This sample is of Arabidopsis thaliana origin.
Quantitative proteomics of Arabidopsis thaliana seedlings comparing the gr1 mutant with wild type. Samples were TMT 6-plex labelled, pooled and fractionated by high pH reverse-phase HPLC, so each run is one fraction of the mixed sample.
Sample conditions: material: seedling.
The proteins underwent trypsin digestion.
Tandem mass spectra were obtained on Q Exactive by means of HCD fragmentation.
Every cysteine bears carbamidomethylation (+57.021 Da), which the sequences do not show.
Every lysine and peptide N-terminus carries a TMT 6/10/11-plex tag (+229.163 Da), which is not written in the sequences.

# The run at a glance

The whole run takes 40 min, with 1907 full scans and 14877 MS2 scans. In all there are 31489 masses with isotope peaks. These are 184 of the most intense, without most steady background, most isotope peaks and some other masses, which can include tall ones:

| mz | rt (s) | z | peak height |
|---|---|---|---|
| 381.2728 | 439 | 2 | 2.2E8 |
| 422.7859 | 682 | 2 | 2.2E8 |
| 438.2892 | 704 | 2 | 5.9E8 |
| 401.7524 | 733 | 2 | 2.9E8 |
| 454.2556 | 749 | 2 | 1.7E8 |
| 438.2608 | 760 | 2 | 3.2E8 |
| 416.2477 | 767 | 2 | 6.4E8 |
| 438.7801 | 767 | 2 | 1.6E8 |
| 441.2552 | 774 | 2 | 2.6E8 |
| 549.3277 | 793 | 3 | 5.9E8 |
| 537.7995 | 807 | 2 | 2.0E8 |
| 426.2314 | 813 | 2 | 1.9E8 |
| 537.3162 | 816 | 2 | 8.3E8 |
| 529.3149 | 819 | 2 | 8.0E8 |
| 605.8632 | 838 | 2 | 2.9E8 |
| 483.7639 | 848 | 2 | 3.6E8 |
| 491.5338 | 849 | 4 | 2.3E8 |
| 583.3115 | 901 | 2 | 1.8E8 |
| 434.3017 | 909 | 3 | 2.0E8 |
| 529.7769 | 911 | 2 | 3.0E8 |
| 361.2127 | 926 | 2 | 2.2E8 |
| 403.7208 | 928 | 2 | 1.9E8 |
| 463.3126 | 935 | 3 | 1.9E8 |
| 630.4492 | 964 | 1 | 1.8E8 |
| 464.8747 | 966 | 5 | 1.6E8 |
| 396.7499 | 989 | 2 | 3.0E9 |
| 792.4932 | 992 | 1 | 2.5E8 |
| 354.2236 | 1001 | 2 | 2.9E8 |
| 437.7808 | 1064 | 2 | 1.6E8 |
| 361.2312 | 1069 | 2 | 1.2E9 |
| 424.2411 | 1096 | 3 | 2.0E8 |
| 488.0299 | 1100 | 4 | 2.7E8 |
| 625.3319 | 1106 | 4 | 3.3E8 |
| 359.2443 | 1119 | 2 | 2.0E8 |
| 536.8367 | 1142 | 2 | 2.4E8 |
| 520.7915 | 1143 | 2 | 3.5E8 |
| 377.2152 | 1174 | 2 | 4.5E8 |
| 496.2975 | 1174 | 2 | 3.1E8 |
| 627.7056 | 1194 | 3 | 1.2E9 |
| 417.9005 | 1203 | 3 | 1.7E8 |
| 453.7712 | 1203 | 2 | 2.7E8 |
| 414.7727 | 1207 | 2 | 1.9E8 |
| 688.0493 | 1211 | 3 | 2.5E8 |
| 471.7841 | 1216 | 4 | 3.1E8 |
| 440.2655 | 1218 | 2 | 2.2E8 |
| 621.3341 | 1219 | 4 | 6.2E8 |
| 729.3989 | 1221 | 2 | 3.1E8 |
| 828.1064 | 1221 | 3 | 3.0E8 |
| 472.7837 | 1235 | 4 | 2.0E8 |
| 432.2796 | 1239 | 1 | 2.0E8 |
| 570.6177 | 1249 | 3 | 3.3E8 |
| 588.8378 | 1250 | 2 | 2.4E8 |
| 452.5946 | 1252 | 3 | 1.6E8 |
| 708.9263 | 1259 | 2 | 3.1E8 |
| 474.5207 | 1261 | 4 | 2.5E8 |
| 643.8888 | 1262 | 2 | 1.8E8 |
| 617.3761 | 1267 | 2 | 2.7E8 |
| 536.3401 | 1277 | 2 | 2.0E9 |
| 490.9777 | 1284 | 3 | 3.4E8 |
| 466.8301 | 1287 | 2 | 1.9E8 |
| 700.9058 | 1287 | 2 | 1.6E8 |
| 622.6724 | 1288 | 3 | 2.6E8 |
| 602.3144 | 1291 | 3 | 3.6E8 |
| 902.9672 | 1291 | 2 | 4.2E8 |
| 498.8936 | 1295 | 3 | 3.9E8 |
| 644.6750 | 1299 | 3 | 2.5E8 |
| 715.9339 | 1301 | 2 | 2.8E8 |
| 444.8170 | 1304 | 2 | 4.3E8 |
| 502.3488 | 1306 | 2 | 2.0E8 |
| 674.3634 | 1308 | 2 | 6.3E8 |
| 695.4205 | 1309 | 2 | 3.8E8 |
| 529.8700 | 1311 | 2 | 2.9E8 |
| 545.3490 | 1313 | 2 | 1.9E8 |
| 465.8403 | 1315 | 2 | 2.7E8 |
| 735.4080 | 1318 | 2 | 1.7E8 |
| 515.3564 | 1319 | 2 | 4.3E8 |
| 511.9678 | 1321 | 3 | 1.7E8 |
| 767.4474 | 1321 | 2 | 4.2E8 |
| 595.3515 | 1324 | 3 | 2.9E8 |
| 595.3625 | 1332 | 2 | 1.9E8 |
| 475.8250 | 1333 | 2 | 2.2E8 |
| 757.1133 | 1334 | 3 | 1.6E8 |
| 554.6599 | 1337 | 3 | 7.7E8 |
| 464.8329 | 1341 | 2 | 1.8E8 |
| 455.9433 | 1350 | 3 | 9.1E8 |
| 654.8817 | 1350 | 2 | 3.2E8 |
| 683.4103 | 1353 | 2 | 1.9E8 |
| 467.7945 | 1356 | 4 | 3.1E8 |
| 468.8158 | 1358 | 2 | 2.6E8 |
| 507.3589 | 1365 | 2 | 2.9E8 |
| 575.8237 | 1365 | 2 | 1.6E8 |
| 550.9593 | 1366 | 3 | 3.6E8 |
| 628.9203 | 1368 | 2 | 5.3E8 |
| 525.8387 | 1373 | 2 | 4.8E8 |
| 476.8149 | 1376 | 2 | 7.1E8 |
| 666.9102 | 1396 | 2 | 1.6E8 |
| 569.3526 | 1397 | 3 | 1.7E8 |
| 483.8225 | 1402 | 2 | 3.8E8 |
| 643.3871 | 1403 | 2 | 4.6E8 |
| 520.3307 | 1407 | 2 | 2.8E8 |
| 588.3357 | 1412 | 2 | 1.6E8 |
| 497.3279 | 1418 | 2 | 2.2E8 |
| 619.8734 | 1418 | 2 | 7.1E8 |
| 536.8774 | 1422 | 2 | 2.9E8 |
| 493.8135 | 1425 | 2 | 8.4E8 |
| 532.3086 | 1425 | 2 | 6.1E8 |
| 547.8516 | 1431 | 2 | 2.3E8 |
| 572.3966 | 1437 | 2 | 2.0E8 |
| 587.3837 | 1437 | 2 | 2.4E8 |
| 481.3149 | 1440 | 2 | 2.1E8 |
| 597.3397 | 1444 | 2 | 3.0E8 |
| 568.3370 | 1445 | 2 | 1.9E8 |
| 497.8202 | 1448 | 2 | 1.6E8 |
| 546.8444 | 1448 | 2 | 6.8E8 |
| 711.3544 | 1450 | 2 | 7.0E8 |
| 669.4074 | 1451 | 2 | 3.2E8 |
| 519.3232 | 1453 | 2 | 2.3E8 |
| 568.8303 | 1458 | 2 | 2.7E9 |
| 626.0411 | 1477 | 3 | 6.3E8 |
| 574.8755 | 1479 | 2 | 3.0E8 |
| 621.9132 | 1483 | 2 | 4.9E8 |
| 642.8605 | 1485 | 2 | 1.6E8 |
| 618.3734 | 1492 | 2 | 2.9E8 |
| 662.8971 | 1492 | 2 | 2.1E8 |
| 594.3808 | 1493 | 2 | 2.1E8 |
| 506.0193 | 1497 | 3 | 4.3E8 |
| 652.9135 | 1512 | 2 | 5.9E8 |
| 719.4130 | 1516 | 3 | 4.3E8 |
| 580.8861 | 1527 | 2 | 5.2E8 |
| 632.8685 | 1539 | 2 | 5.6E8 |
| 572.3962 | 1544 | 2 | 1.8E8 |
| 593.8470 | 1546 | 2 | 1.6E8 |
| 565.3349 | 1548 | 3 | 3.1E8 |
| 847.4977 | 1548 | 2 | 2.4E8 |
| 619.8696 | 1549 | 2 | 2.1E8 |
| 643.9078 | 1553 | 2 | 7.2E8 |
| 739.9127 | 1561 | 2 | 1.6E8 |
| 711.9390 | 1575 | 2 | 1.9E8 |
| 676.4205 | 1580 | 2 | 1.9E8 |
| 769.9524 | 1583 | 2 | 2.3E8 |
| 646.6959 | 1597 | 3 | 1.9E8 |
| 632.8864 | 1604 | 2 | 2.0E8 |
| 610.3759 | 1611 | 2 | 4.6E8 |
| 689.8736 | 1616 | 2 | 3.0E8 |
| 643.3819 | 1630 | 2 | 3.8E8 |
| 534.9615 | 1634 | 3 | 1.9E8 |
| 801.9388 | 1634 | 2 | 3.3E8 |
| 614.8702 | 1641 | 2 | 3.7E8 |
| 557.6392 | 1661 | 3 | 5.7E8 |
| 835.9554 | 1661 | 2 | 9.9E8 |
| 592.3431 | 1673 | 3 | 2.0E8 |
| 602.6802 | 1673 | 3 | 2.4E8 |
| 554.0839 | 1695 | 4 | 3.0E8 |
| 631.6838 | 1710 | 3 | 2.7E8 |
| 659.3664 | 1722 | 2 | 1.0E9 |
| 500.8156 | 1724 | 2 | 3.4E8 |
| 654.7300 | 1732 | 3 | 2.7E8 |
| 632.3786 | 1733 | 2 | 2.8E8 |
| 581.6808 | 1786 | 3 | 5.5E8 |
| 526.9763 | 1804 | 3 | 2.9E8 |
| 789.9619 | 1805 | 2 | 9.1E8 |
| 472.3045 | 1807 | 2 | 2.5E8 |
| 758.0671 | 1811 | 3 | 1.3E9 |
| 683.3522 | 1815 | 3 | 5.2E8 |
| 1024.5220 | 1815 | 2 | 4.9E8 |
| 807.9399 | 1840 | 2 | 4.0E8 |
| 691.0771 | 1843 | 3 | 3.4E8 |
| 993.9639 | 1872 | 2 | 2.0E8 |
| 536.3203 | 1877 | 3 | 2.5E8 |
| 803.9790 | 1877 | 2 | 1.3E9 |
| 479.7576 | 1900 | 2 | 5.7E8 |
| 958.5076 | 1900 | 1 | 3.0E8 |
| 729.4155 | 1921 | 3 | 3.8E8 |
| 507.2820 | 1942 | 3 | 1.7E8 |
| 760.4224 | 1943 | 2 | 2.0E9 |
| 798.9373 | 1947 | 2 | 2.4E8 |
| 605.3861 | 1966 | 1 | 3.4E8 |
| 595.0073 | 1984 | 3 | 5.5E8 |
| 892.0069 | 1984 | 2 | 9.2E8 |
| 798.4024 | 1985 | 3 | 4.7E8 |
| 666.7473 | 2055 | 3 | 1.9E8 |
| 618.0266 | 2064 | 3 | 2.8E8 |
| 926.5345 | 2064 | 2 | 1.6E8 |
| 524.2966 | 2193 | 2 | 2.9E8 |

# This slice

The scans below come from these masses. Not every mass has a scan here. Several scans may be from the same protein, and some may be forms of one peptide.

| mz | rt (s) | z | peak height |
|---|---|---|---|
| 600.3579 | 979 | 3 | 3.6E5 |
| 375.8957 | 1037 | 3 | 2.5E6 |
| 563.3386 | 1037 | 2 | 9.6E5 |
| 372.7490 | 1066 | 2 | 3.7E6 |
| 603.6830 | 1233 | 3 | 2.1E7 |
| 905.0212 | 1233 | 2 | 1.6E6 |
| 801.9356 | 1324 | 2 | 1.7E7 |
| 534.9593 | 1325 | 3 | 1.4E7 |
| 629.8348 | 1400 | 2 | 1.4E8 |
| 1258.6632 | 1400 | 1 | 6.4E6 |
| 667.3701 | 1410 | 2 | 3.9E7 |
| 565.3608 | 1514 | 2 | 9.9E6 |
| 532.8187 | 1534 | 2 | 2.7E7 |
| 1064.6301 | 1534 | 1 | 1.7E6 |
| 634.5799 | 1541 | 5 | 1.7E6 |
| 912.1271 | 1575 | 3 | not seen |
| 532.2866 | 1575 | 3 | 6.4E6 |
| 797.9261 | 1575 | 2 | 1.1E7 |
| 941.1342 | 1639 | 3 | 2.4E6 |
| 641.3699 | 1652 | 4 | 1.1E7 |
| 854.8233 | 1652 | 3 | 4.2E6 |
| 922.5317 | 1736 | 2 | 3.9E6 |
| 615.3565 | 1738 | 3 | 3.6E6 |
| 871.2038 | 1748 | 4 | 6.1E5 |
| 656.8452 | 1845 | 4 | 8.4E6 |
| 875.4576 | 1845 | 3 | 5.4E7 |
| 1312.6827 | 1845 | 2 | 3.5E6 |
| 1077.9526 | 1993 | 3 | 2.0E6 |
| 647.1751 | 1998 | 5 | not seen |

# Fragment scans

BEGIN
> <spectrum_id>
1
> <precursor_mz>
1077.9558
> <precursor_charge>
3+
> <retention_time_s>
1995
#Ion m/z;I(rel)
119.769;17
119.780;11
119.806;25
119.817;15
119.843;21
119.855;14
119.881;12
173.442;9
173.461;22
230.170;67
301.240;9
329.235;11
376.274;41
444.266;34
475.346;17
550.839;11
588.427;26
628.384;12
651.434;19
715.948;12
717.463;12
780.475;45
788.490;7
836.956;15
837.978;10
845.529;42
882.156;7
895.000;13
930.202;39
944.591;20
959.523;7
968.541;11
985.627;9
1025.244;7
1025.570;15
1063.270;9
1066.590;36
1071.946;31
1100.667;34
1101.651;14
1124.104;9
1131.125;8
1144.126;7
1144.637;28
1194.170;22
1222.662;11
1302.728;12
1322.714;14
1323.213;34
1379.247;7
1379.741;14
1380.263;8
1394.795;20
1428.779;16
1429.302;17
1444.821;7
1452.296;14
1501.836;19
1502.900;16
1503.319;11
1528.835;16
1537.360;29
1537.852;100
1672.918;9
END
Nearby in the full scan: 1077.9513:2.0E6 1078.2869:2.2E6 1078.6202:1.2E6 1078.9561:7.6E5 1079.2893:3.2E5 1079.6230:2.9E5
Peptide: VDAIKDTLENDEEKVGAEIVK
Chance of being right: 99%
Annotation:
ion	m/z
tag ion	230.170
a1	301.240
b1	329.235
y1	376.274
b2	444.266
y2	475.346
b6^2	550.839
y3	588.427
b4	628.384
y8^2	651.434
y9^2	715.948
y4	717.463
y10^2	780.475
y5	788.490
b11^2	836.956
y11^2	837.978
y6	845.529
y12^2	895.000
y19^3	930.202
y7	944.591
y13^2	959.523
y20^3	968.541
b5	985.627
y15^2	1066.590
parent-H2O^3	1071.946
b6	1100.667
y16^2	1124.104
b14^2	1144.637
b15^2	1194.170
b16^2	1222.662
y17^2	1302.728
b18^2	1322.714
b18^2 iso1	1323.213
b19^2	1379.247
b19^2 iso1	1379.741
y19^2	1394.795
b20^2	1428.779
y20^2	1452.296
b11	1672.918

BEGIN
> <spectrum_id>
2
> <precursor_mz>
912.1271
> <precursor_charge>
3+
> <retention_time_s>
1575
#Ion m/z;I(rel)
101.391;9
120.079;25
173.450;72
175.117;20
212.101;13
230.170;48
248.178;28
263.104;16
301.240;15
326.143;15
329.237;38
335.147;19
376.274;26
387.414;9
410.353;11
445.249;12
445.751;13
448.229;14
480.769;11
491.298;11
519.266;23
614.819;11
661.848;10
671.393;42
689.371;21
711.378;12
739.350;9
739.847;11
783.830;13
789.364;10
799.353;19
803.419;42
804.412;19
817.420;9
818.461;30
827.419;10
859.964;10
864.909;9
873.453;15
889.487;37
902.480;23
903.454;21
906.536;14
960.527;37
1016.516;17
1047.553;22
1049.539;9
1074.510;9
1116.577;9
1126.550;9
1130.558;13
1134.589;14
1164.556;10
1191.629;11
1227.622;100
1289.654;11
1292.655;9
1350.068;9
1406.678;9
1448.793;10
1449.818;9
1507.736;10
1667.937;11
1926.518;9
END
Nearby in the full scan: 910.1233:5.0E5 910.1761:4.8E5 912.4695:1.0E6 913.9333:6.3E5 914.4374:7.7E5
Peptide: VPSTGFAASSTGNTPNNVNGLALCR
Chance of being right: 99%
Annotation:
ion	m/z
imm F	120.079
y1	175.117
PN internal	212.101
tag ion	230.170
a1	301.240
PNN internal	326.143
b1	329.237
y2	335.147
y3	448.229
y4	519.266
b5	671.393
y6	689.371
y7	803.419
b6	818.461
b7	889.487
y8	902.480
b8	960.527
y9	1016.516
b9	1047.553
b10-H2O	1116.577
y10	1130.558
b10	1134.589
y11	1227.622
b12	1292.655
b13	1406.678
b14	1507.736

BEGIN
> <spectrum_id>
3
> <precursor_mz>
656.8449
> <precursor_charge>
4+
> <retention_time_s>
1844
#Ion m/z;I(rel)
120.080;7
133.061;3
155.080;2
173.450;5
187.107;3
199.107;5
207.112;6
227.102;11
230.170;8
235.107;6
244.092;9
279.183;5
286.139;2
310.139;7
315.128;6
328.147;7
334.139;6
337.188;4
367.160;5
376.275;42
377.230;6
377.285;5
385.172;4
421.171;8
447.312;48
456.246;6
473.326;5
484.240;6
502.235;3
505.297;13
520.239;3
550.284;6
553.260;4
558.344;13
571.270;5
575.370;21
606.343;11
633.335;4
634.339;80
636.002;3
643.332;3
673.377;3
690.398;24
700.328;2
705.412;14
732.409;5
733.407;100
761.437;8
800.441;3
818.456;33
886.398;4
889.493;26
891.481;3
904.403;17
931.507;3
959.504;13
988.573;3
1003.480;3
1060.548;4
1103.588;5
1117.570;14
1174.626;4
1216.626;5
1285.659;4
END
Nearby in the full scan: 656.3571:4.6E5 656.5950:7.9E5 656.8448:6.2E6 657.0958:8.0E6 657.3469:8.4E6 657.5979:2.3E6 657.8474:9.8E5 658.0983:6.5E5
Peptide: FQEVPETGVSFADVAGADQAK
Chance of being right: 98%
Annotation:
ion	m/z
imm F	120.080
VS internal	187.107
PE-CO internal	199.107
SF-CO internal	207.112
PE internal	227.102
tag ion	230.170
SF internal	235.107
DQ internal	244.092
ADV internal	286.139
PET-H2O internal	310.139
ADQ internal	315.128
PET internal	328.147
FAD internal	334.139
y4-NH3^2	337.188
y1	376.275
PETG internal	385.172
SFAD internal	421.171
y2	447.312
PETGV internal	484.240
b2	505.297
y3-NH3	558.344
PETGVS internal	571.270
y3	575.370
a3	606.343
b3	634.339
y4-NH3	673.377
y4	690.398
a4	705.412
b4	733.407
y5	761.437
y6-H2O	800.441
y6	818.456
y7	889.493
a6	931.507
b6	959.504
b7	1060.548
y9	1103.588
b8	1117.570
y10	1174.626
b10-H2O	1285.659

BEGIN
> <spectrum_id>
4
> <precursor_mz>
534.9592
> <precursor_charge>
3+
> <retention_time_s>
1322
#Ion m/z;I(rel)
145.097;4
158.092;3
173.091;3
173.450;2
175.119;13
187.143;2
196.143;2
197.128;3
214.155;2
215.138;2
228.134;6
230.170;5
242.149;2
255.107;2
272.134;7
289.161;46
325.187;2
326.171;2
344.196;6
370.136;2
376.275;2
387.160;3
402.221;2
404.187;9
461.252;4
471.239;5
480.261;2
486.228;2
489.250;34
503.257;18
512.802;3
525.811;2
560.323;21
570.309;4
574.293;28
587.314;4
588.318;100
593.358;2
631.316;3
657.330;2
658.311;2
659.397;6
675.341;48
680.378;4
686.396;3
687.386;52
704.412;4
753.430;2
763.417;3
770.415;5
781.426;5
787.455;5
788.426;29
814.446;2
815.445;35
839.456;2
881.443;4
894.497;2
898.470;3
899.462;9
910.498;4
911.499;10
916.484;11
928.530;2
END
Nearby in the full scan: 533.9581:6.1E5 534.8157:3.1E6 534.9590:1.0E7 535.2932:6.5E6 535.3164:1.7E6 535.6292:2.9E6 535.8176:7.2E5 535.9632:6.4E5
Peptide: DGSVVQLTAVDNR
Chance of being right: 99%
Annotation:
ion	m/z
TA-CO internal	145.097
y1-NH3	158.092
TA internal	173.091
y1	175.119
LT-CO internal	187.143
LT-H2O internal	197.128
QL-CO internal	214.155
LT internal	215.138
VQ internal	228.134
tag ion	230.170
QL internal	242.149
y2-NH3	272.134
y2	289.161
y3-NH3	387.160
b2	402.221
y3	404.187
a3	461.252
b3-H2O	471.239
y4-NH3	486.228
b3	489.250
y4	503.257
a4	560.323
b4-H2O	570.309
y5	574.293
b4	588.318
y6-H2O	657.330
y6-NH3	658.311
y6	675.341
b5	687.386
y7-H2O	770.415
a6	787.455
y7	788.426
b6	815.445
y8-H2O	898.470
y8-NH3	899.462
b7-NH3	911.499
y8	916.484
b7	928.530

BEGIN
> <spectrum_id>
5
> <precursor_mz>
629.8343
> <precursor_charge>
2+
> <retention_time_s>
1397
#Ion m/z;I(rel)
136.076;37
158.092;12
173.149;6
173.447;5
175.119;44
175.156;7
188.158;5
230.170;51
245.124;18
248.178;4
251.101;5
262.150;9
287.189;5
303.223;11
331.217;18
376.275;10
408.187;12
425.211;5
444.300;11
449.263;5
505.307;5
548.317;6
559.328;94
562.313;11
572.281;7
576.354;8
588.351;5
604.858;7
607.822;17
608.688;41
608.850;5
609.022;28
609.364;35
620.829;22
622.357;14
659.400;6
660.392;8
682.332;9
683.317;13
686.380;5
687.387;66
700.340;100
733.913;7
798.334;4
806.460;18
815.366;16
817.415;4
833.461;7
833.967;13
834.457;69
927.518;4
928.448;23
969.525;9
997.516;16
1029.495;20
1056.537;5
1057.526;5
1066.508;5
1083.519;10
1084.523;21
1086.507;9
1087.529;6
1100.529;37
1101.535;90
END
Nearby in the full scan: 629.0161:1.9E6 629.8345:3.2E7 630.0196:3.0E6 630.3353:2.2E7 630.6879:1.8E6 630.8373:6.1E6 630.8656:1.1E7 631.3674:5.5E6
Peptide: TLDQFYSR
Chance of being right: 99%
Annotation:
ion	m/z
imm Y	136.076
y1-NH3	158.092
y1	175.119
tag ion	230.170
y2-NH3	245.124
YS internal	251.101
y2	262.150
a1	303.223
b1	331.217
y6^2	408.187
y3	425.211
b2	444.300
b3	559.328
y4	572.281
parent-H2O^2	620.829
y5-H2O	682.332
y5-NH3	683.317
b4	687.387
y5	700.340
y6-NH3	798.334
a5	806.460
y6	815.366
b5	834.457
y7	928.448
a6	969.525
b6	997.516

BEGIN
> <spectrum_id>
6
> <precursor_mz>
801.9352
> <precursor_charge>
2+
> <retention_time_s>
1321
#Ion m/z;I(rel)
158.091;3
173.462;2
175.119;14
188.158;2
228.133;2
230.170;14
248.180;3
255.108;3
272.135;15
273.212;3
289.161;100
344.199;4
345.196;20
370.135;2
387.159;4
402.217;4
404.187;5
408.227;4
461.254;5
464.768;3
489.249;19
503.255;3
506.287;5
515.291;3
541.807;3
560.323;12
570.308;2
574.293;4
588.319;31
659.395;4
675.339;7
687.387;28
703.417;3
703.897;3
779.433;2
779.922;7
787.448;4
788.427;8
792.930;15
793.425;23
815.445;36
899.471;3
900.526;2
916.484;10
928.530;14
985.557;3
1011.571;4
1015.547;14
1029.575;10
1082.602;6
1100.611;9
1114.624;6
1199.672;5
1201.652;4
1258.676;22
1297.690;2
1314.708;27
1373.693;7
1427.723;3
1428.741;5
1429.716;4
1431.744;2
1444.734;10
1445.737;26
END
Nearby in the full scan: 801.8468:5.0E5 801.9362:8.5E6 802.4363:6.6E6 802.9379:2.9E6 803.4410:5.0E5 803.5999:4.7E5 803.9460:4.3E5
Same neutral mass as scan 4, at another charge and at about the same time. Shared peaks include scan 4's y1, y2, y3, y4, y5, y6, y7 and y8.
Peptide: DGSVVQLTAVDNR
Chance of being right: 99%
Annotation:
ion	m/z
y1-NH3	158.091
y1	175.119
VQ internal	228.133
tag ion	230.170
y2-NH3	272.135
y2	289.161
b1	345.196
y3-NH3	387.159
b2	402.217
y3	404.187
a3	461.254
b3	489.249
y4	503.255
a4	560.323
b4-H2O	570.308
y5	574.293
b4	588.319
a5	659.395
y6	675.339
b5	687.387
a6	787.448
y7	788.427
parent-H2O^2	792.930
parent-NH3^2	793.425
b6	815.445
y8	916.484
b7	928.530
b8-H2O	1011.571
y9	1015.547
b8	1029.575
b9-H2O	1082.602
b9	1100.611
y10	1114.624
b10	1199.672
y11	1201.652
y12	1258.676
b11-NH3	1297.690
b11	1314.708
b12	1428.741

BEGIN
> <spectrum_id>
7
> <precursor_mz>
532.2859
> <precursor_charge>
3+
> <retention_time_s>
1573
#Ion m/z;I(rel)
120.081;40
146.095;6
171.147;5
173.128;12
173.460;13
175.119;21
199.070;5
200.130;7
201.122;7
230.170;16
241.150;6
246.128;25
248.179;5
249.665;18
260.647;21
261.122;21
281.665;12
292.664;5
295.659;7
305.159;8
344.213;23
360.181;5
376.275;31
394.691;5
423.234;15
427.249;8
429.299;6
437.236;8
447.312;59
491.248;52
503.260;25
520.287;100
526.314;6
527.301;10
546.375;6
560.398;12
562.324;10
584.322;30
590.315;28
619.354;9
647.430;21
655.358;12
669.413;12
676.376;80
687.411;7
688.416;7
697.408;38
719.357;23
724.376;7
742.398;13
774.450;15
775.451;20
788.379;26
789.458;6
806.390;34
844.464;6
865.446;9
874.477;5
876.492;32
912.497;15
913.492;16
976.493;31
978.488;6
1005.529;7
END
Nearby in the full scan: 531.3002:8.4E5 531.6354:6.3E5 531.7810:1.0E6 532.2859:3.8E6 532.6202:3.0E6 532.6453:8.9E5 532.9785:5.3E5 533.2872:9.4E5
Peptide: NM(+15.99)VESLGVPTFR
Chance of being right: 99%
Annotation:
ion	m/z
imm F	120.081
SL-CO internal	173.128
y1	175.119
SL internal	201.122
tag ion	230.170
y4^2	260.647
y2-NH3	305.159
b1	344.213
y3	423.234
b2-CH4SO	427.249
b2	491.248
y4-NH3	503.260
y4	520.287
b3-CH4SO	526.314
a3	562.324
b3	590.315
y5	619.354
b4-CH4SO	655.358
y6	676.376
b4	719.357
b5-H2O	788.379
y7	789.458
b5	806.390
y8	876.492
b7-CH4SO	912.497
b7	976.493
y9	1005.529

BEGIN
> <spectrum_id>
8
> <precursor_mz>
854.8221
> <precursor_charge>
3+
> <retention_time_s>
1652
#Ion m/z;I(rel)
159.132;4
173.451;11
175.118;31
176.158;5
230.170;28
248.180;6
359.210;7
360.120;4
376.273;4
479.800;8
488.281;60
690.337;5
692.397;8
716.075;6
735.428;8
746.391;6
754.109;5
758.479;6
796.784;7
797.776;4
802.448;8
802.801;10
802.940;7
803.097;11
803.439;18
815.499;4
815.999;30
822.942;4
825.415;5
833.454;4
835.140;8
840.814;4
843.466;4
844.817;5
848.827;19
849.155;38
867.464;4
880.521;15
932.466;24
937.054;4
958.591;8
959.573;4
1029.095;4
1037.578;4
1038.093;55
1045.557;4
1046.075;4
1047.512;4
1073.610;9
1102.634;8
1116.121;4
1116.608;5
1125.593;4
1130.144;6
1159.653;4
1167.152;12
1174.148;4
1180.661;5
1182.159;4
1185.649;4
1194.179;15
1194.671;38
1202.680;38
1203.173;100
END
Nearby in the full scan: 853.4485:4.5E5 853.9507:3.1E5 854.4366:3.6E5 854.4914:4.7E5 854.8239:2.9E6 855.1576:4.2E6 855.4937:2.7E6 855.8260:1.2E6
Peptide: ELKEISKDEISDALER
Chance of being right: 99%
Annotation:
ion	m/z
y1	175.118
tag ion	230.170
b1	359.210
b4^2	479.800
y4	488.281
y6	690.337
y11^2	746.391
b7^2	758.479
y12^2	802.940
b8^2	815.999
parent-H2O^3	848.827
parent-NH3^3	849.155
y13^2	867.464
b9^2	880.521
y8	932.466
b10^2	937.054
b4	958.591
b12-H2O^2	1029.095
y14-NH3^2	1037.578
b12^2	1038.093
y14^2	1046.075
b13^2	1073.610
y15^2	1102.634
b14^2	1130.144
b15-H2O^2	1185.649
b15^2	1194.671

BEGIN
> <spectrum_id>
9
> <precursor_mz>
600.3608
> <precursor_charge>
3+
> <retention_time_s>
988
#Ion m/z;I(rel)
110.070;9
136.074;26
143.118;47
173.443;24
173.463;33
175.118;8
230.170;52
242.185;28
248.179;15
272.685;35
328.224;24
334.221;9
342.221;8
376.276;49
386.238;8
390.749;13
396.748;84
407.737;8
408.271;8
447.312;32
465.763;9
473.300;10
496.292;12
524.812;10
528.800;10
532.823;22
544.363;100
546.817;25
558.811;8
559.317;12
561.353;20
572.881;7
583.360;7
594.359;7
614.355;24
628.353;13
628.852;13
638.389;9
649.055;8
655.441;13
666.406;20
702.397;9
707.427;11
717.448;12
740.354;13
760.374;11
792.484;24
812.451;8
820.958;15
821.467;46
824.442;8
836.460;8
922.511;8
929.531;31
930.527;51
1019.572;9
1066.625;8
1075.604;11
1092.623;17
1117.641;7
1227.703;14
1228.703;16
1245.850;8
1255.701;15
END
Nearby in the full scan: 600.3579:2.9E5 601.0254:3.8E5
Peptide: SRPIPPGGTYPAK
Chance of being right: 90%
Annotation:
ion	m/z
imm Y	136.074
tag ion	230.170
y3^2	272.685
b4^2	342.221
y1	376.276
b5^2	390.749
y2	447.312
b2	473.300
b8^2	496.292
y3	544.363
b9^2	546.817
y9^2	558.811
parent-H2O^3	594.359
b10^2	628.353
b10^2 iso1	628.852
b4-NH3	666.406
y4	707.427
y7	922.511
y8	1019.572
b9-NH3	1075.604
b9	1092.623
a10	1227.703
a10 iso1	1228.703
b10	1255.701

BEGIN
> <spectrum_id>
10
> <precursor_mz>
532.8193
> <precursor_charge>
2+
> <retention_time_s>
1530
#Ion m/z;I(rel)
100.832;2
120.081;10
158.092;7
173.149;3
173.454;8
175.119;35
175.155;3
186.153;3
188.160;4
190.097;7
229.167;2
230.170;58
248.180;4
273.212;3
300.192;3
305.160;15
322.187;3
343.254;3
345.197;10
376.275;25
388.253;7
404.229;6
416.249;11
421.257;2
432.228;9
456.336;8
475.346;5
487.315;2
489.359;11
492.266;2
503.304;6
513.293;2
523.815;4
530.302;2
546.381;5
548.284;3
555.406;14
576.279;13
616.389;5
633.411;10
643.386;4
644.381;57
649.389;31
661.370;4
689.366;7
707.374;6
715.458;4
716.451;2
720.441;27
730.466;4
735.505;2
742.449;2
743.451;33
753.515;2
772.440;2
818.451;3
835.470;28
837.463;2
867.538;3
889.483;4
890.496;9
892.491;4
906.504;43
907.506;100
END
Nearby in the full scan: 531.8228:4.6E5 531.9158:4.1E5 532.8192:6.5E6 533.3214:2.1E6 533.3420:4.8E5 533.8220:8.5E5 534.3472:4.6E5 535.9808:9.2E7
Peptide: DSVLVFR
Chance of being right: 95%
Annotation:
ion	m/z
imm F	120.081
y1-NH3	158.092
y1	175.119
tag ion	230.170
SVL internal	300.192
y2-NH3	305.160
y2	322.187
b1	345.197
y3	421.257
b2	432.228
a3	503.304
parent-H2O^2	523.815
a4	616.389
y5	633.411
b4	644.381
a5	715.458
y6	720.441
b5	743.451

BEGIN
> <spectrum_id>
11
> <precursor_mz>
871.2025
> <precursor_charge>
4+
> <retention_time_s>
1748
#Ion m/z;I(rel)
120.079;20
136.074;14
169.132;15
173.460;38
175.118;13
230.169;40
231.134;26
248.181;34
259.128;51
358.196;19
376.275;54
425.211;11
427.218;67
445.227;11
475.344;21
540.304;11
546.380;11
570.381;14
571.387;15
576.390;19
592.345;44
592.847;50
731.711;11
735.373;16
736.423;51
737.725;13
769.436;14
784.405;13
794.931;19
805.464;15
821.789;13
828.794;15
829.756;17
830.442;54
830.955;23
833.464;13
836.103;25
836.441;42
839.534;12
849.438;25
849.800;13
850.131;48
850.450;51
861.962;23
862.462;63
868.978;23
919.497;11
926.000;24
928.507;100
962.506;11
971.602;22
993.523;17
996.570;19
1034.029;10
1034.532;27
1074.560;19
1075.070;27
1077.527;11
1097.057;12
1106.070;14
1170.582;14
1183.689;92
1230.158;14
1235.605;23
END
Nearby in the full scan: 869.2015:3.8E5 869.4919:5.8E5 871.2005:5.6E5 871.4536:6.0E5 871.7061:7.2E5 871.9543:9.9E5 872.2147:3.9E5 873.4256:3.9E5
Peptide: VM(+15.99)QMNIDTGVYEPVAENITNDEQLKR
Chance of being right: 50%
Close rivals: VMQM(+15.99)NIDTGVYEPVAENITNDEQLKR - 40%
Annotation (best match):
ion	m/z
imm Y	136.074
y1	175.118
tag ion	230.169
b4	735.373
y11^2	794.931
y12^2	830.442
y14-H2O^2	919.497
y14^2	928.507
b6	962.506
y16^2	1074.560
y16^2 iso1	1075.070
b7	1077.527
b9	1235.605

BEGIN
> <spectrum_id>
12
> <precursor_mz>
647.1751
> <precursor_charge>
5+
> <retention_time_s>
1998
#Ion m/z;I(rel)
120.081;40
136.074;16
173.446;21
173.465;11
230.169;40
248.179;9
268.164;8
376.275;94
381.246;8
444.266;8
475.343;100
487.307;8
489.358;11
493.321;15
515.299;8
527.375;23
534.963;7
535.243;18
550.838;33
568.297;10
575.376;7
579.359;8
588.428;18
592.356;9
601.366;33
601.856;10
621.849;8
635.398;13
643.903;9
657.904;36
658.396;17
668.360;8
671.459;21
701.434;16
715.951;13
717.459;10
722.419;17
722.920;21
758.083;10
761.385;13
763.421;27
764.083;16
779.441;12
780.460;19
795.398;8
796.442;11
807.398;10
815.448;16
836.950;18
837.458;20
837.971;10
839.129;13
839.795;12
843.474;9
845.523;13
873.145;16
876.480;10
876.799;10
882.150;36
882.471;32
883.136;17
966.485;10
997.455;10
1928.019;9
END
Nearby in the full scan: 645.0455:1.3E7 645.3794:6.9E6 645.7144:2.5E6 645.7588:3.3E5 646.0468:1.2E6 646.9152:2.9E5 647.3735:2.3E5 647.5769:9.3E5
The same neutral mass as scan 1, in a different charge state and at about the same time. Shared peaks include that scan's y1, y2, y3, y4, y6, y9^2, y10^2 and y11^2.
Peptide: VDAIKDTLENDEEKVGAEIVK
Chance of being right: 99%
Annotation:
ion	m/z
tag ion	230.169
y1	376.275
b2	444.266
y2	475.343
a3	487.307
b5^2	493.321
b3	515.299
b6^2	550.838
y3	588.428
b7-H2O^2	592.356
b7^2	601.366
b8^2	657.904
y9^2	715.951
y4	717.459
b9^2	722.419
b9^2 iso1	722.920
b14^3	763.421
b10^2	779.441
y10^2	780.460
b15^3	796.442
b16^3	815.448
b11^2	836.950
b11^2 iso1	837.458
y11^2	837.971
b17^3	839.129
y6	845.523
b18^3	882.150

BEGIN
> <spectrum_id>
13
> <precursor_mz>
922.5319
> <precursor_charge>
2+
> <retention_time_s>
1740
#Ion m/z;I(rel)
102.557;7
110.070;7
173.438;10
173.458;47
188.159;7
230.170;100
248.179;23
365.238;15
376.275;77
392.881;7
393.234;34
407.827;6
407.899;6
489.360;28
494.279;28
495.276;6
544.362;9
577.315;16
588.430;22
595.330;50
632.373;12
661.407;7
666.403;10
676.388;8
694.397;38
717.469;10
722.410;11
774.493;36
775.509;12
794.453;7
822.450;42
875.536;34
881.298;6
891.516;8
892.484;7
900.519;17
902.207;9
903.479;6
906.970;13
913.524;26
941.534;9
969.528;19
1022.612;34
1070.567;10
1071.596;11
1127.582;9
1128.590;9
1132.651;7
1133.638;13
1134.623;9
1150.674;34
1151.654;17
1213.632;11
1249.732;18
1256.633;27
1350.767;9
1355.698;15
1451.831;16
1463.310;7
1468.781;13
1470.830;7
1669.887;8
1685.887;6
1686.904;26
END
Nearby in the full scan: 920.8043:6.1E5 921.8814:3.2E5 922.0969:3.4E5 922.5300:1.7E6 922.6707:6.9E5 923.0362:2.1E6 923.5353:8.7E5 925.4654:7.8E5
Peptide: YTTVQFTGEVLK
Chance of being right: 99%
Annotation:
ion	m/z
tag ion	230.170
a1	365.238
y1	376.275
b1	393.234
y2	489.360
b2	494.279
b3-H2O	577.315
y3	588.430
b3	595.330
a4	666.403
b4-H2O	676.388
b4	694.397
y4	717.469
y5	774.493
b5	822.450
y6	875.536
parent-H2O^2	913.524
a6	941.534
b6	969.528
y7	1022.612
b7	1070.567
b8	1127.582
b8 iso1	1128.590
y8-H2O	1132.651
y8-NH3	1133.638
y8	1150.674
y9	1249.732
b9	1256.633
y10	1350.767
b10	1355.698
y11	1451.831
b11	1468.781

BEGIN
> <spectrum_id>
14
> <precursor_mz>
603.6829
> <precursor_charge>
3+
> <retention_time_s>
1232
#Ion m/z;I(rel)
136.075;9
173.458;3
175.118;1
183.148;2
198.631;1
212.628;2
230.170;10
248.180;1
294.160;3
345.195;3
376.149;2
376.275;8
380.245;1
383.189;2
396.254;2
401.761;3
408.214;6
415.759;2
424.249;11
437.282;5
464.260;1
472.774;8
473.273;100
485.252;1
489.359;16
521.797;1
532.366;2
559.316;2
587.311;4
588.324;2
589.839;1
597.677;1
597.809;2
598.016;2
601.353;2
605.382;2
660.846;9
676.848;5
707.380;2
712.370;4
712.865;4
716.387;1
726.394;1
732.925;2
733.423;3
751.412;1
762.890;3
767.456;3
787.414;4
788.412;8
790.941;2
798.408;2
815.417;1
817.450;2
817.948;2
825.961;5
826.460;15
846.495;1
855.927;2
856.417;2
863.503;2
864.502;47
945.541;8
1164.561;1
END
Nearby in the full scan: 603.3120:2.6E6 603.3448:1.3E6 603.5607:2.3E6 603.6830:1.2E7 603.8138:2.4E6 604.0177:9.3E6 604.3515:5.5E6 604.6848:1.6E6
Peptide: DKGADPYDLK
Chance of being right: 99%
Annotation:
ion	m/z
imm Y	136.075
tag ion	230.170
b1	345.195
DPY internal	376.149
y1	376.275
b3^2	380.245
b4^2	415.759
b5^2	473.273
y2	489.359
b6^2	521.797
parent-H2O^3	597.677
parent-H2O^3 iso1	598.016
KGAD internal	601.353
b8^2	660.846
y9^2	732.925
y9^2 iso1	733.423
y4	767.456
y5-H2O	846.495
y5	864.502
b5	945.541

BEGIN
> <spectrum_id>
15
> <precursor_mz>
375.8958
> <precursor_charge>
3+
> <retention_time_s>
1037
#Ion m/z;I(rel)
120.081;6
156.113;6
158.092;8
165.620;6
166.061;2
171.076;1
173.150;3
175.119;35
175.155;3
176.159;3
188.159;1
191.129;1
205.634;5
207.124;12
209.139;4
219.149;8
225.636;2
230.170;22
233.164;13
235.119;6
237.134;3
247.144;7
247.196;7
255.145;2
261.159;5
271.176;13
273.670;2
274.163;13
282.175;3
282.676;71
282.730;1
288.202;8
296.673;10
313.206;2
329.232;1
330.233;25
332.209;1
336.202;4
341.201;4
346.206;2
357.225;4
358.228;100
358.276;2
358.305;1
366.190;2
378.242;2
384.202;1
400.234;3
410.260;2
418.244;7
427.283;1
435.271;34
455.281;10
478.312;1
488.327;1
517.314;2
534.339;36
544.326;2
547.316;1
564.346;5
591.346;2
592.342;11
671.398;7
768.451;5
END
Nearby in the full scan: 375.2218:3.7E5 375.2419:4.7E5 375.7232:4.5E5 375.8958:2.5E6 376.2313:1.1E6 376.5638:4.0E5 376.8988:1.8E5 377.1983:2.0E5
Peptide: QPHVFLR
Chance of being right: 99%
Annotation:
ion	m/z
imm F	120.081
y1-NH3	158.092
y1	175.119
PH-CO internal	207.124
HV-CO internal	209.139
VF-CO internal	219.149
tag ion	230.170
FL-CO internal	233.164
PH internal	235.119
HV internal	237.134
VF internal	247.144
FL internal	261.159
y2-NH3	271.176
y2	288.202
b3^2	296.673
a1	330.233
y5^2	336.202
b4^2	346.206
b1	358.228
HVF internal	384.202
y3-NH3	418.244
a2	427.283
y3	435.271
b2	455.281
y4-NH3	517.314
y4	534.339
a3	564.346
b3	592.342
y5	671.398
y6	768.451

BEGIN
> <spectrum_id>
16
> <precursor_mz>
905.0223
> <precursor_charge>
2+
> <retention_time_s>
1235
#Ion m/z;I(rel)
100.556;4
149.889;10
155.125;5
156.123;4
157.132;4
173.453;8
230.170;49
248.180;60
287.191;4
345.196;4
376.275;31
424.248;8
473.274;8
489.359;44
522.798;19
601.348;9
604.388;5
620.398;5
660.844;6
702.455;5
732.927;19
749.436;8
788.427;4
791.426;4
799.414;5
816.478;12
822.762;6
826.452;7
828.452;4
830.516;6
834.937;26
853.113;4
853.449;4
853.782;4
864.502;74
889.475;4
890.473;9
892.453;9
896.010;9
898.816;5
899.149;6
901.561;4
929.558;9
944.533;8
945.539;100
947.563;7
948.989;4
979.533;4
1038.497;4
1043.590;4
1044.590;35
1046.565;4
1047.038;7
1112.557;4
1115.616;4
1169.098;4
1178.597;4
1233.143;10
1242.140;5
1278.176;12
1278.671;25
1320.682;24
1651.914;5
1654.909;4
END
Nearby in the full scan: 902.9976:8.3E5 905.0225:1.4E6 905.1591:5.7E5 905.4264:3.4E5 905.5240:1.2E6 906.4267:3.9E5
The same neutral mass as scan 14, in a different charge state and at about the same time. Shared peaks include scan 14's b1, b5, b5^2, b8^2, y1, y2, y5 and y9^2.
Peptide: DKGADPYDLK
Chance of being right: 99%
Annotation:
ion	m/z
tag ion	230.170
b1	345.196
y1	376.275
b5^2	473.274
y2	489.359
KGAD internal	601.348
y3	604.388
b8^2	660.844
b2	702.455
y9^2	732.927
y4-H2O	749.436
b4	830.516
y5	864.502
parent-H2O^2	896.010
b5	945.539
y6	979.533
b8	1320.682

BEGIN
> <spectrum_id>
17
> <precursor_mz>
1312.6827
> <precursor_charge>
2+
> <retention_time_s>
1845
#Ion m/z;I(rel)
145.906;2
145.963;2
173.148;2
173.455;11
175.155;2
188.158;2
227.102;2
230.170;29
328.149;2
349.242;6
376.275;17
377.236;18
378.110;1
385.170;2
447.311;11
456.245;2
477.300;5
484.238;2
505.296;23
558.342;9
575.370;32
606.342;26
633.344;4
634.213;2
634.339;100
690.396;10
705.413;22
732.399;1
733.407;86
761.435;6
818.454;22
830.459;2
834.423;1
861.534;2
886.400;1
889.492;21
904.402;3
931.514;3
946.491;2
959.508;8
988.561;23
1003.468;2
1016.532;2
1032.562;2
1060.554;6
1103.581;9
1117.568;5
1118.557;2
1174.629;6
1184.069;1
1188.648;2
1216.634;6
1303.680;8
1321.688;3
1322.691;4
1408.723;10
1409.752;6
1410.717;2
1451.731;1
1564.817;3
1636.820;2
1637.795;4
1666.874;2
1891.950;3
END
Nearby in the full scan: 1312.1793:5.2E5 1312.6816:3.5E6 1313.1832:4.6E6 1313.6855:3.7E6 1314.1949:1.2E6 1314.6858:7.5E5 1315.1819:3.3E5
Same neutral mass as scan 3, in a different charge state and at about the same time. Recurring here: that scan's y2, y3, y4, y5, y6, y7, y9 and y10.
Peptide: FQEVPETGVSFADVAGADQAK
Chance of being right: 99%
Annotation:
ion	m/z
PE internal	227.102
tag ion	230.170
PET internal	328.149
a1	349.242
y1	376.275
b1	377.236
PETG internal	385.170
y2	447.311
a2	477.300
PETGV internal	484.238
b2	505.296
y3-NH3	558.342
y3	575.370
a3	606.342
b3	634.339
y4	690.396
a4	705.413
b4	733.407
y5	761.435
y6	818.454
b5	830.459
y7	889.492
y17^2	946.491
b6	959.508
y8	988.561
b7	1060.554
y9	1103.581
b8	1117.568
y10	1174.629
a9	1188.648
b9	1216.634
b10	1303.680
y11	1321.688
y11 iso1	1322.691
y12	1408.723
y14	1564.817
b13	1636.820
y17	1891.950

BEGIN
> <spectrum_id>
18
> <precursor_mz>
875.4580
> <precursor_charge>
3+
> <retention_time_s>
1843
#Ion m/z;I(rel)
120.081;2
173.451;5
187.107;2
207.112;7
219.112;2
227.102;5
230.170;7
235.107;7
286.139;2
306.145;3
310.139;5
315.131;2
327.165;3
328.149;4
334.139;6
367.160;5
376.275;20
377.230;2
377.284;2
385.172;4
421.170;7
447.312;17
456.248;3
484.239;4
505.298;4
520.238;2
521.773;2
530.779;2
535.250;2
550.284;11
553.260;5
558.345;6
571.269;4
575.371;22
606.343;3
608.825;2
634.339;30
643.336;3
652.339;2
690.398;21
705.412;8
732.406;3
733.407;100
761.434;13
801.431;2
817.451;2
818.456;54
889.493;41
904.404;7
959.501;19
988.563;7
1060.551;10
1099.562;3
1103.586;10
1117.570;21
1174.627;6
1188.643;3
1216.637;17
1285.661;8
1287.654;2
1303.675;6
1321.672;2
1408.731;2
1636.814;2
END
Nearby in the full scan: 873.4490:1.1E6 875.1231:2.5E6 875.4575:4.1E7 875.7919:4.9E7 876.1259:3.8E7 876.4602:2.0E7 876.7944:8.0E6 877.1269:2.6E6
Same neutral mass as scan 17, at another charge and at about the same time. Shared peaks include that scan's y4, y5, y6, y7, y8, y9, y10 and y12.
Peptide: FQEVPETGVSFADVAGADQAK
Chance of being right: 99%
Annotation:
ion	m/z
imm F	120.081
VS internal	187.107
SF-CO internal	207.112
FA internal	219.112
PE internal	227.102
tag ion	230.170
SF internal	235.107
ADV internal	286.139
SFA internal	306.145
PET-H2O internal	310.139
ADQ internal	315.131
PET internal	328.149
FAD internal	334.139
y1	376.275
PETG internal	385.172
SFAD internal	421.170
y2	447.312
PETGV internal	484.239
b2	505.298
y3-NH3	558.345
PETGVS internal	571.269
y3	575.371
a3	606.343
b3	634.339
y11-H2O^2	652.339
y4	690.398
a4	705.412
b4	733.407
y5	761.434
y6-NH3	801.431
y6	818.456
y7	889.493
b6	959.501
y8	988.563
b7	1060.551
b8-H2O	1099.562
y9	1103.586
b8	1117.570
y10	1174.627
a9	1188.643
b9	1216.637
b10-H2O	1285.661
b10	1303.675
y12	1408.731
b13	1636.814

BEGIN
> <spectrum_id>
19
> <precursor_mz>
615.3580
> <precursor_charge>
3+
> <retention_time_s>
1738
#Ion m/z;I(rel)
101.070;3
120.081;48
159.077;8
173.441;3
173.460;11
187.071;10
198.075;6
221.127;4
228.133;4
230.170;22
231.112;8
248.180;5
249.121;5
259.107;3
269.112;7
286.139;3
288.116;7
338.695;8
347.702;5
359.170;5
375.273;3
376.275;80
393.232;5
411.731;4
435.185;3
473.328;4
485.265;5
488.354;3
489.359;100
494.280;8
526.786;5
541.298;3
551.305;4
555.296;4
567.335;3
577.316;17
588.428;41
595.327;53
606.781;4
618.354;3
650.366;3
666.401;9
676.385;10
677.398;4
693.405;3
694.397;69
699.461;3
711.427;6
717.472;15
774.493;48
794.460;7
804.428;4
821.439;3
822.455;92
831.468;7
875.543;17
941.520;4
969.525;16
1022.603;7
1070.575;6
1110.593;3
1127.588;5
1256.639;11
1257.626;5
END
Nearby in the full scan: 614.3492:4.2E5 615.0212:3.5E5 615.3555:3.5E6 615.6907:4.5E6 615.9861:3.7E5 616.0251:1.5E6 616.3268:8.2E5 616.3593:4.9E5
Same neutral mass as scan 13, in a different charge state and at about the same time. Recurring here: that scan's b9, y1, y2, y3, y4, y5, y6 and y7.
Peptide: YTTVQFTGEVLK
Chance of being right: 99%
Annotation:
ion	m/z
imm Q	101.070
imm F	120.081
TG internal	159.077
GE internal	187.071
FT-CO internal	221.127
VQ internal	228.133
tag ion	230.170
FT-H2O internal	231.112
FT internal	249.121
GEV internal	286.139
TGE internal	288.116
y1	376.275
b1	393.232
FTGE internal	435.185
y2	489.359
b2	494.280
a3	567.335
b3-H2O	577.316
y3	588.428
b3	595.327
a4	666.401
b4-H2O	676.385
b4	694.397
y4-H2O	699.461
y4	717.472
y5	774.493
a5	794.460
b5	822.455
y6	875.543
b6	969.525
y7	1022.603
b7	1070.575
b8	1127.588
b9	1256.639

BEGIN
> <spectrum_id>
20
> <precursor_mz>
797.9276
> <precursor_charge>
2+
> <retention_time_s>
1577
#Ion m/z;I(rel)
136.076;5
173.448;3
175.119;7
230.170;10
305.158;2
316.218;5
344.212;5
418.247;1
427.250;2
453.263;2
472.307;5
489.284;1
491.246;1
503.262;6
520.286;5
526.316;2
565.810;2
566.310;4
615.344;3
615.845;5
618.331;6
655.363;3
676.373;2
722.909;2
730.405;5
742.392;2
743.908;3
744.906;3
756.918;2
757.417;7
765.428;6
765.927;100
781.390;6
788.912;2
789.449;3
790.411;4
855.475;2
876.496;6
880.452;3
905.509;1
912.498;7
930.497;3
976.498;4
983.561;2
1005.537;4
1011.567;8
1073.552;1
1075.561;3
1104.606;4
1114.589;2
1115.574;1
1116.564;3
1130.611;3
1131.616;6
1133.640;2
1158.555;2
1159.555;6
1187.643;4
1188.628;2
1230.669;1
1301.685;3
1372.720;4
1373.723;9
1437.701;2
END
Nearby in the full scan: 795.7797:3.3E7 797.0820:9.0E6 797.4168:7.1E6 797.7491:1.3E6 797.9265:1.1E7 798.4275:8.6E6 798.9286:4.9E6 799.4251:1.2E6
Same neutral mass as scan 7, in a different charge state and at about the same time. The peaks in common include that scan's b2, b7, y1, y4, y6, y7, y8 and y9.
Peptide: NM(+15.99)VESLGVPTFR
Chance of being right: 99%
Annotation:
ion	m/z
y1	175.119
tag ion	230.170
y2-NH3	305.158
a1	316.218
b1	344.212
b2-CH4SO	427.250
b2	491.246
y9^2	503.262
y4	520.286
b3-CH4SO	526.316
b4-CH4SO	655.363
y6	676.373
b5-CH4SO	742.392
parent-CH4SO^2	765.927
parent-H2O^2	788.912
y7	789.449
b6-CH4SO	855.475
y8	876.496
b7-CH4SO	912.498
b7	976.498
y9	1005.537
b8-CH4SO	1011.567
b8	1075.561
y10	1104.606
y11-CH4SO	1187.643

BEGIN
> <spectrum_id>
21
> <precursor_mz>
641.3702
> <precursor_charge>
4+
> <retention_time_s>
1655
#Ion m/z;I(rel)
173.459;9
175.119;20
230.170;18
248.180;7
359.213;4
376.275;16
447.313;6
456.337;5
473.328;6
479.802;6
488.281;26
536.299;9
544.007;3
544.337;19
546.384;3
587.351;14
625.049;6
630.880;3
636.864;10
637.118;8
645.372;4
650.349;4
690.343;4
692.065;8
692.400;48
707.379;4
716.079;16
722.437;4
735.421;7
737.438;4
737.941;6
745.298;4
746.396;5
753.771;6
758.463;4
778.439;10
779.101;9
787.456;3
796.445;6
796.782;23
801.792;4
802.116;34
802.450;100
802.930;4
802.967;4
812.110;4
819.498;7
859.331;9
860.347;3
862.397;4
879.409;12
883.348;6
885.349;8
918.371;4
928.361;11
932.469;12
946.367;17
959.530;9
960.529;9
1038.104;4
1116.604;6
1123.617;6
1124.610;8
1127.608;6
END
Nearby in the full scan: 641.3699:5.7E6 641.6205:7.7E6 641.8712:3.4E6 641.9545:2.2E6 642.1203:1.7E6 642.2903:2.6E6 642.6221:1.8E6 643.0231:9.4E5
The same neutral mass as scan 8, at another charge and at about the same time. The peaks in common include that scan's b4^2, b12^2, y1, y4, y6, y8, y11^2 and y12^2.
Peptide: ELKEISKDEISDALER
Chance of being right: 99%
Annotation:
ion	m/z
y1	175.119
tag ion	230.170
b1	359.213
b4^2	479.802
y4	488.281
b8^3	544.337
b9^3	587.351
b10^3	625.049
parent-H2O^4	636.864
parent-NH3^4	637.118
y6	690.343
b12^3	692.400
b13^3	716.079
y15^3	735.421
y11^2	746.396
b14^3	753.771
b15^3	796.782
y12^2	802.930
y8	932.469
b12^2	1038.104

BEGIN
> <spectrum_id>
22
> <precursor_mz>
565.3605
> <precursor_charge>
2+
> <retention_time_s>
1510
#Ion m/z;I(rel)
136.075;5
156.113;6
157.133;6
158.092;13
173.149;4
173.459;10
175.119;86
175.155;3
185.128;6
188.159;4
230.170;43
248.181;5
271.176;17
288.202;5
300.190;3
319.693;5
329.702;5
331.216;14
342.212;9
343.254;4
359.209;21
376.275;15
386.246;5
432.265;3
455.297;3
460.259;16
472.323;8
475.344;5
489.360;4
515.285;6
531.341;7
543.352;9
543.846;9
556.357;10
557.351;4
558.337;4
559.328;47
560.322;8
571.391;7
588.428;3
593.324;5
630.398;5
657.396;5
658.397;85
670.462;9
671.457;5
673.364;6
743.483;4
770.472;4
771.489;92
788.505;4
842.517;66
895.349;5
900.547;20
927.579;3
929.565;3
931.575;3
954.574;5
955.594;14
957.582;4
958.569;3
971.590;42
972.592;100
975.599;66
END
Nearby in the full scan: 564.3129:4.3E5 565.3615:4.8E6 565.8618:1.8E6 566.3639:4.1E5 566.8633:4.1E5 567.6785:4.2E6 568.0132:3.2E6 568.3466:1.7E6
Peptide: ETVVLALR
Chance of being right: 99%
Annotation:
ion	m/z
LA-CO internal	157.133
y1-NH3	158.092
y1	175.119
LA internal	185.128
tag ion	230.170
y2-NH3	271.176
y2	288.202
TVV internal	300.190
a1	331.216
y3-NH3	342.212
b1	359.209
a2	432.265
y4-NH3	455.297
b2	460.259
y4	472.323
parent-H2O^2	556.357
b3	559.328
y5	571.391
a4	630.398
b4	658.397
y6	670.462
b6	842.517
b7	955.594

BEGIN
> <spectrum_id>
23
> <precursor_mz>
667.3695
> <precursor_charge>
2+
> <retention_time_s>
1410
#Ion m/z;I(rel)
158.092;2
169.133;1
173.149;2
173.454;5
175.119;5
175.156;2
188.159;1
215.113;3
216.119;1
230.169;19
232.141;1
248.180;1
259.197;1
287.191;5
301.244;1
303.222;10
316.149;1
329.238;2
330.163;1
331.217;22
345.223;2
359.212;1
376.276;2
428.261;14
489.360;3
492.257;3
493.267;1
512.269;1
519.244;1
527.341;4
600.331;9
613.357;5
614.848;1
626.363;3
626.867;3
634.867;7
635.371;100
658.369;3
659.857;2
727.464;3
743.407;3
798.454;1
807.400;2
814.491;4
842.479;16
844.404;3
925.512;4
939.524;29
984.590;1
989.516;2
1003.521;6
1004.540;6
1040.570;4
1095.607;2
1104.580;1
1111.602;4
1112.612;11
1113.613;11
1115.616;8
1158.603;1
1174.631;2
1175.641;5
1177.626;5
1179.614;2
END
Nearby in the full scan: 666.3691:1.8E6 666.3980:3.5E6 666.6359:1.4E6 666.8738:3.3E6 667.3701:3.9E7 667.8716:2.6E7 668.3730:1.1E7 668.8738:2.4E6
Peptide: TPVSLDM(+15.99)LGR
Chance of being right: 99%
Annotation:
ion	m/z
y1-NH3	158.092
y1	175.119
y2-NH3	215.113
tag ion	230.169
y2	232.141
a1	303.222
SLD internal	316.149
b1	331.217
y3	345.223
y4-CH4SO	428.261
y4	492.257
PVSLD internal	512.269
b3	527.341
parent-CH4SO^2	635.371
parent-H2O^2	658.369
y7-CH4SO	743.407
y7	807.400
b6	842.479
b7-CH4SO	925.512
y9-CH4SO	939.524
b7	989.516
y9	1003.521

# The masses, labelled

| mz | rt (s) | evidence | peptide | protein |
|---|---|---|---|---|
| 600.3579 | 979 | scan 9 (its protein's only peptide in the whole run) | SRPIPPGGTYPAK | HCAR (rests on one peptide) |
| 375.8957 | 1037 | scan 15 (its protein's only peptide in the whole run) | QPHVFLR | At3g04600 (rests on one peptide) |
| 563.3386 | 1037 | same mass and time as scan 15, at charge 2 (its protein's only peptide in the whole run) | QPHVFLR | At3g04600 (rests on one peptide) |
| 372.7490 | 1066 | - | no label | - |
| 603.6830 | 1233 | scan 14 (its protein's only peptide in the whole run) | DKGADPYDLK | TFCA (rests on one peptide) |
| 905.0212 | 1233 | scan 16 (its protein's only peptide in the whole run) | DKGADPYDLK | TFCA (rests on one peptide) |
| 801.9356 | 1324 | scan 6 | DGSVVQLTAVDNR | FTSH1 |
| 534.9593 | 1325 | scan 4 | DGSVVQLTAVDNR | FTSH1 |
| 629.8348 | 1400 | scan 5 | TLDQFYSR | VHA-B2 (or a close relative) |
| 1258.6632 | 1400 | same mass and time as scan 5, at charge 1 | TLDQFYSR | VHA-B2 (or a close relative) |
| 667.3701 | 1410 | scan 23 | TPVSLDM(+15.99)LGR | VHA-B2 (or a close relative) |
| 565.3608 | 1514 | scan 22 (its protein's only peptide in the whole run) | ETVVLALR | RAD23C (rests on one peptide) |
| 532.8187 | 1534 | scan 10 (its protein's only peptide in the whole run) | DSVLVFR | ABCF1 (rests on one peptide) |
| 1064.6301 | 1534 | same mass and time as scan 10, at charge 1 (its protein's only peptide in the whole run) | DSVLVFR | ABCF1 (rests on one peptide) |
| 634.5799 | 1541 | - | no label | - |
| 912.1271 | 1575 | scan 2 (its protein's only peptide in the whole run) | VPSTGFAASSTGNTPNNVNGLALCR | CRRSP38 (rests on one peptide) |
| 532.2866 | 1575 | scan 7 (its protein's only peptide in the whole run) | NM(+15.99)VESLGVPTFR | EMB3003 (rests on one peptide) |
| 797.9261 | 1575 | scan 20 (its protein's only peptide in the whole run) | NM(+15.99)VESLGVPTFR | EMB3003 (rests on one peptide) |
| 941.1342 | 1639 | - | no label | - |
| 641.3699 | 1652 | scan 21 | ELKEISKDEISDALER | FTSH1 (or a close relative) |
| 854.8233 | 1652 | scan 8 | ELKEISKDEISDALER | FTSH1 (or a close relative) |
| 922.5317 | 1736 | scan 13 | YTTVQFTGEVLK | VHA-B2 |
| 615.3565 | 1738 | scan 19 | YTTVQFTGEVLK | VHA-B2 |
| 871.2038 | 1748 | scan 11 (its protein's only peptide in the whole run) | VM(+15.99)QMNIDTGVYEPVAENITNDEQLKR (site uncertain) | PLP1 (rests on one peptide) |
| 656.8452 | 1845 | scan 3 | FQEVPETGVSFADVAGADQAK | FTSH1 |
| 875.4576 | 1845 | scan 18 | FQEVPETGVSFADVAGADQAK | FTSH1 |
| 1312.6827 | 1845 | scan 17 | FQEVPETGVSFADVAGADQAK | FTSH1 |
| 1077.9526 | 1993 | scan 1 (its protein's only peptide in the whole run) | VDAIKDTLENDEEKVGAEIVK | CPN60B2 (rests on one peptide) |
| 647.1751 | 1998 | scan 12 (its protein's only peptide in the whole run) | VDAIKDTLENDEEKVGAEIVK | CPN60B2 (rests on one peptide) |

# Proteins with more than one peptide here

- Scans 3, 4, 6, 8, 17, 18 and 21: 3 peptides of ATP-dependent zinc metalloprotease FTSH 1, chloroplastic (FTSH1, Q39102). These scans cover residues 156-168, 251-271 and 486-501 of its 716 residues. 1 of the peptides could also come from a close relative.
- Scans 5, 13, 19 and 23: 3 peptides of V-type proton ATPase subunit B2 (VHA-B2, Q9SZN1). These scans cover residues 82-103 and 476-483 of its 487 residues. 2 of the peptides could also come from a close relative.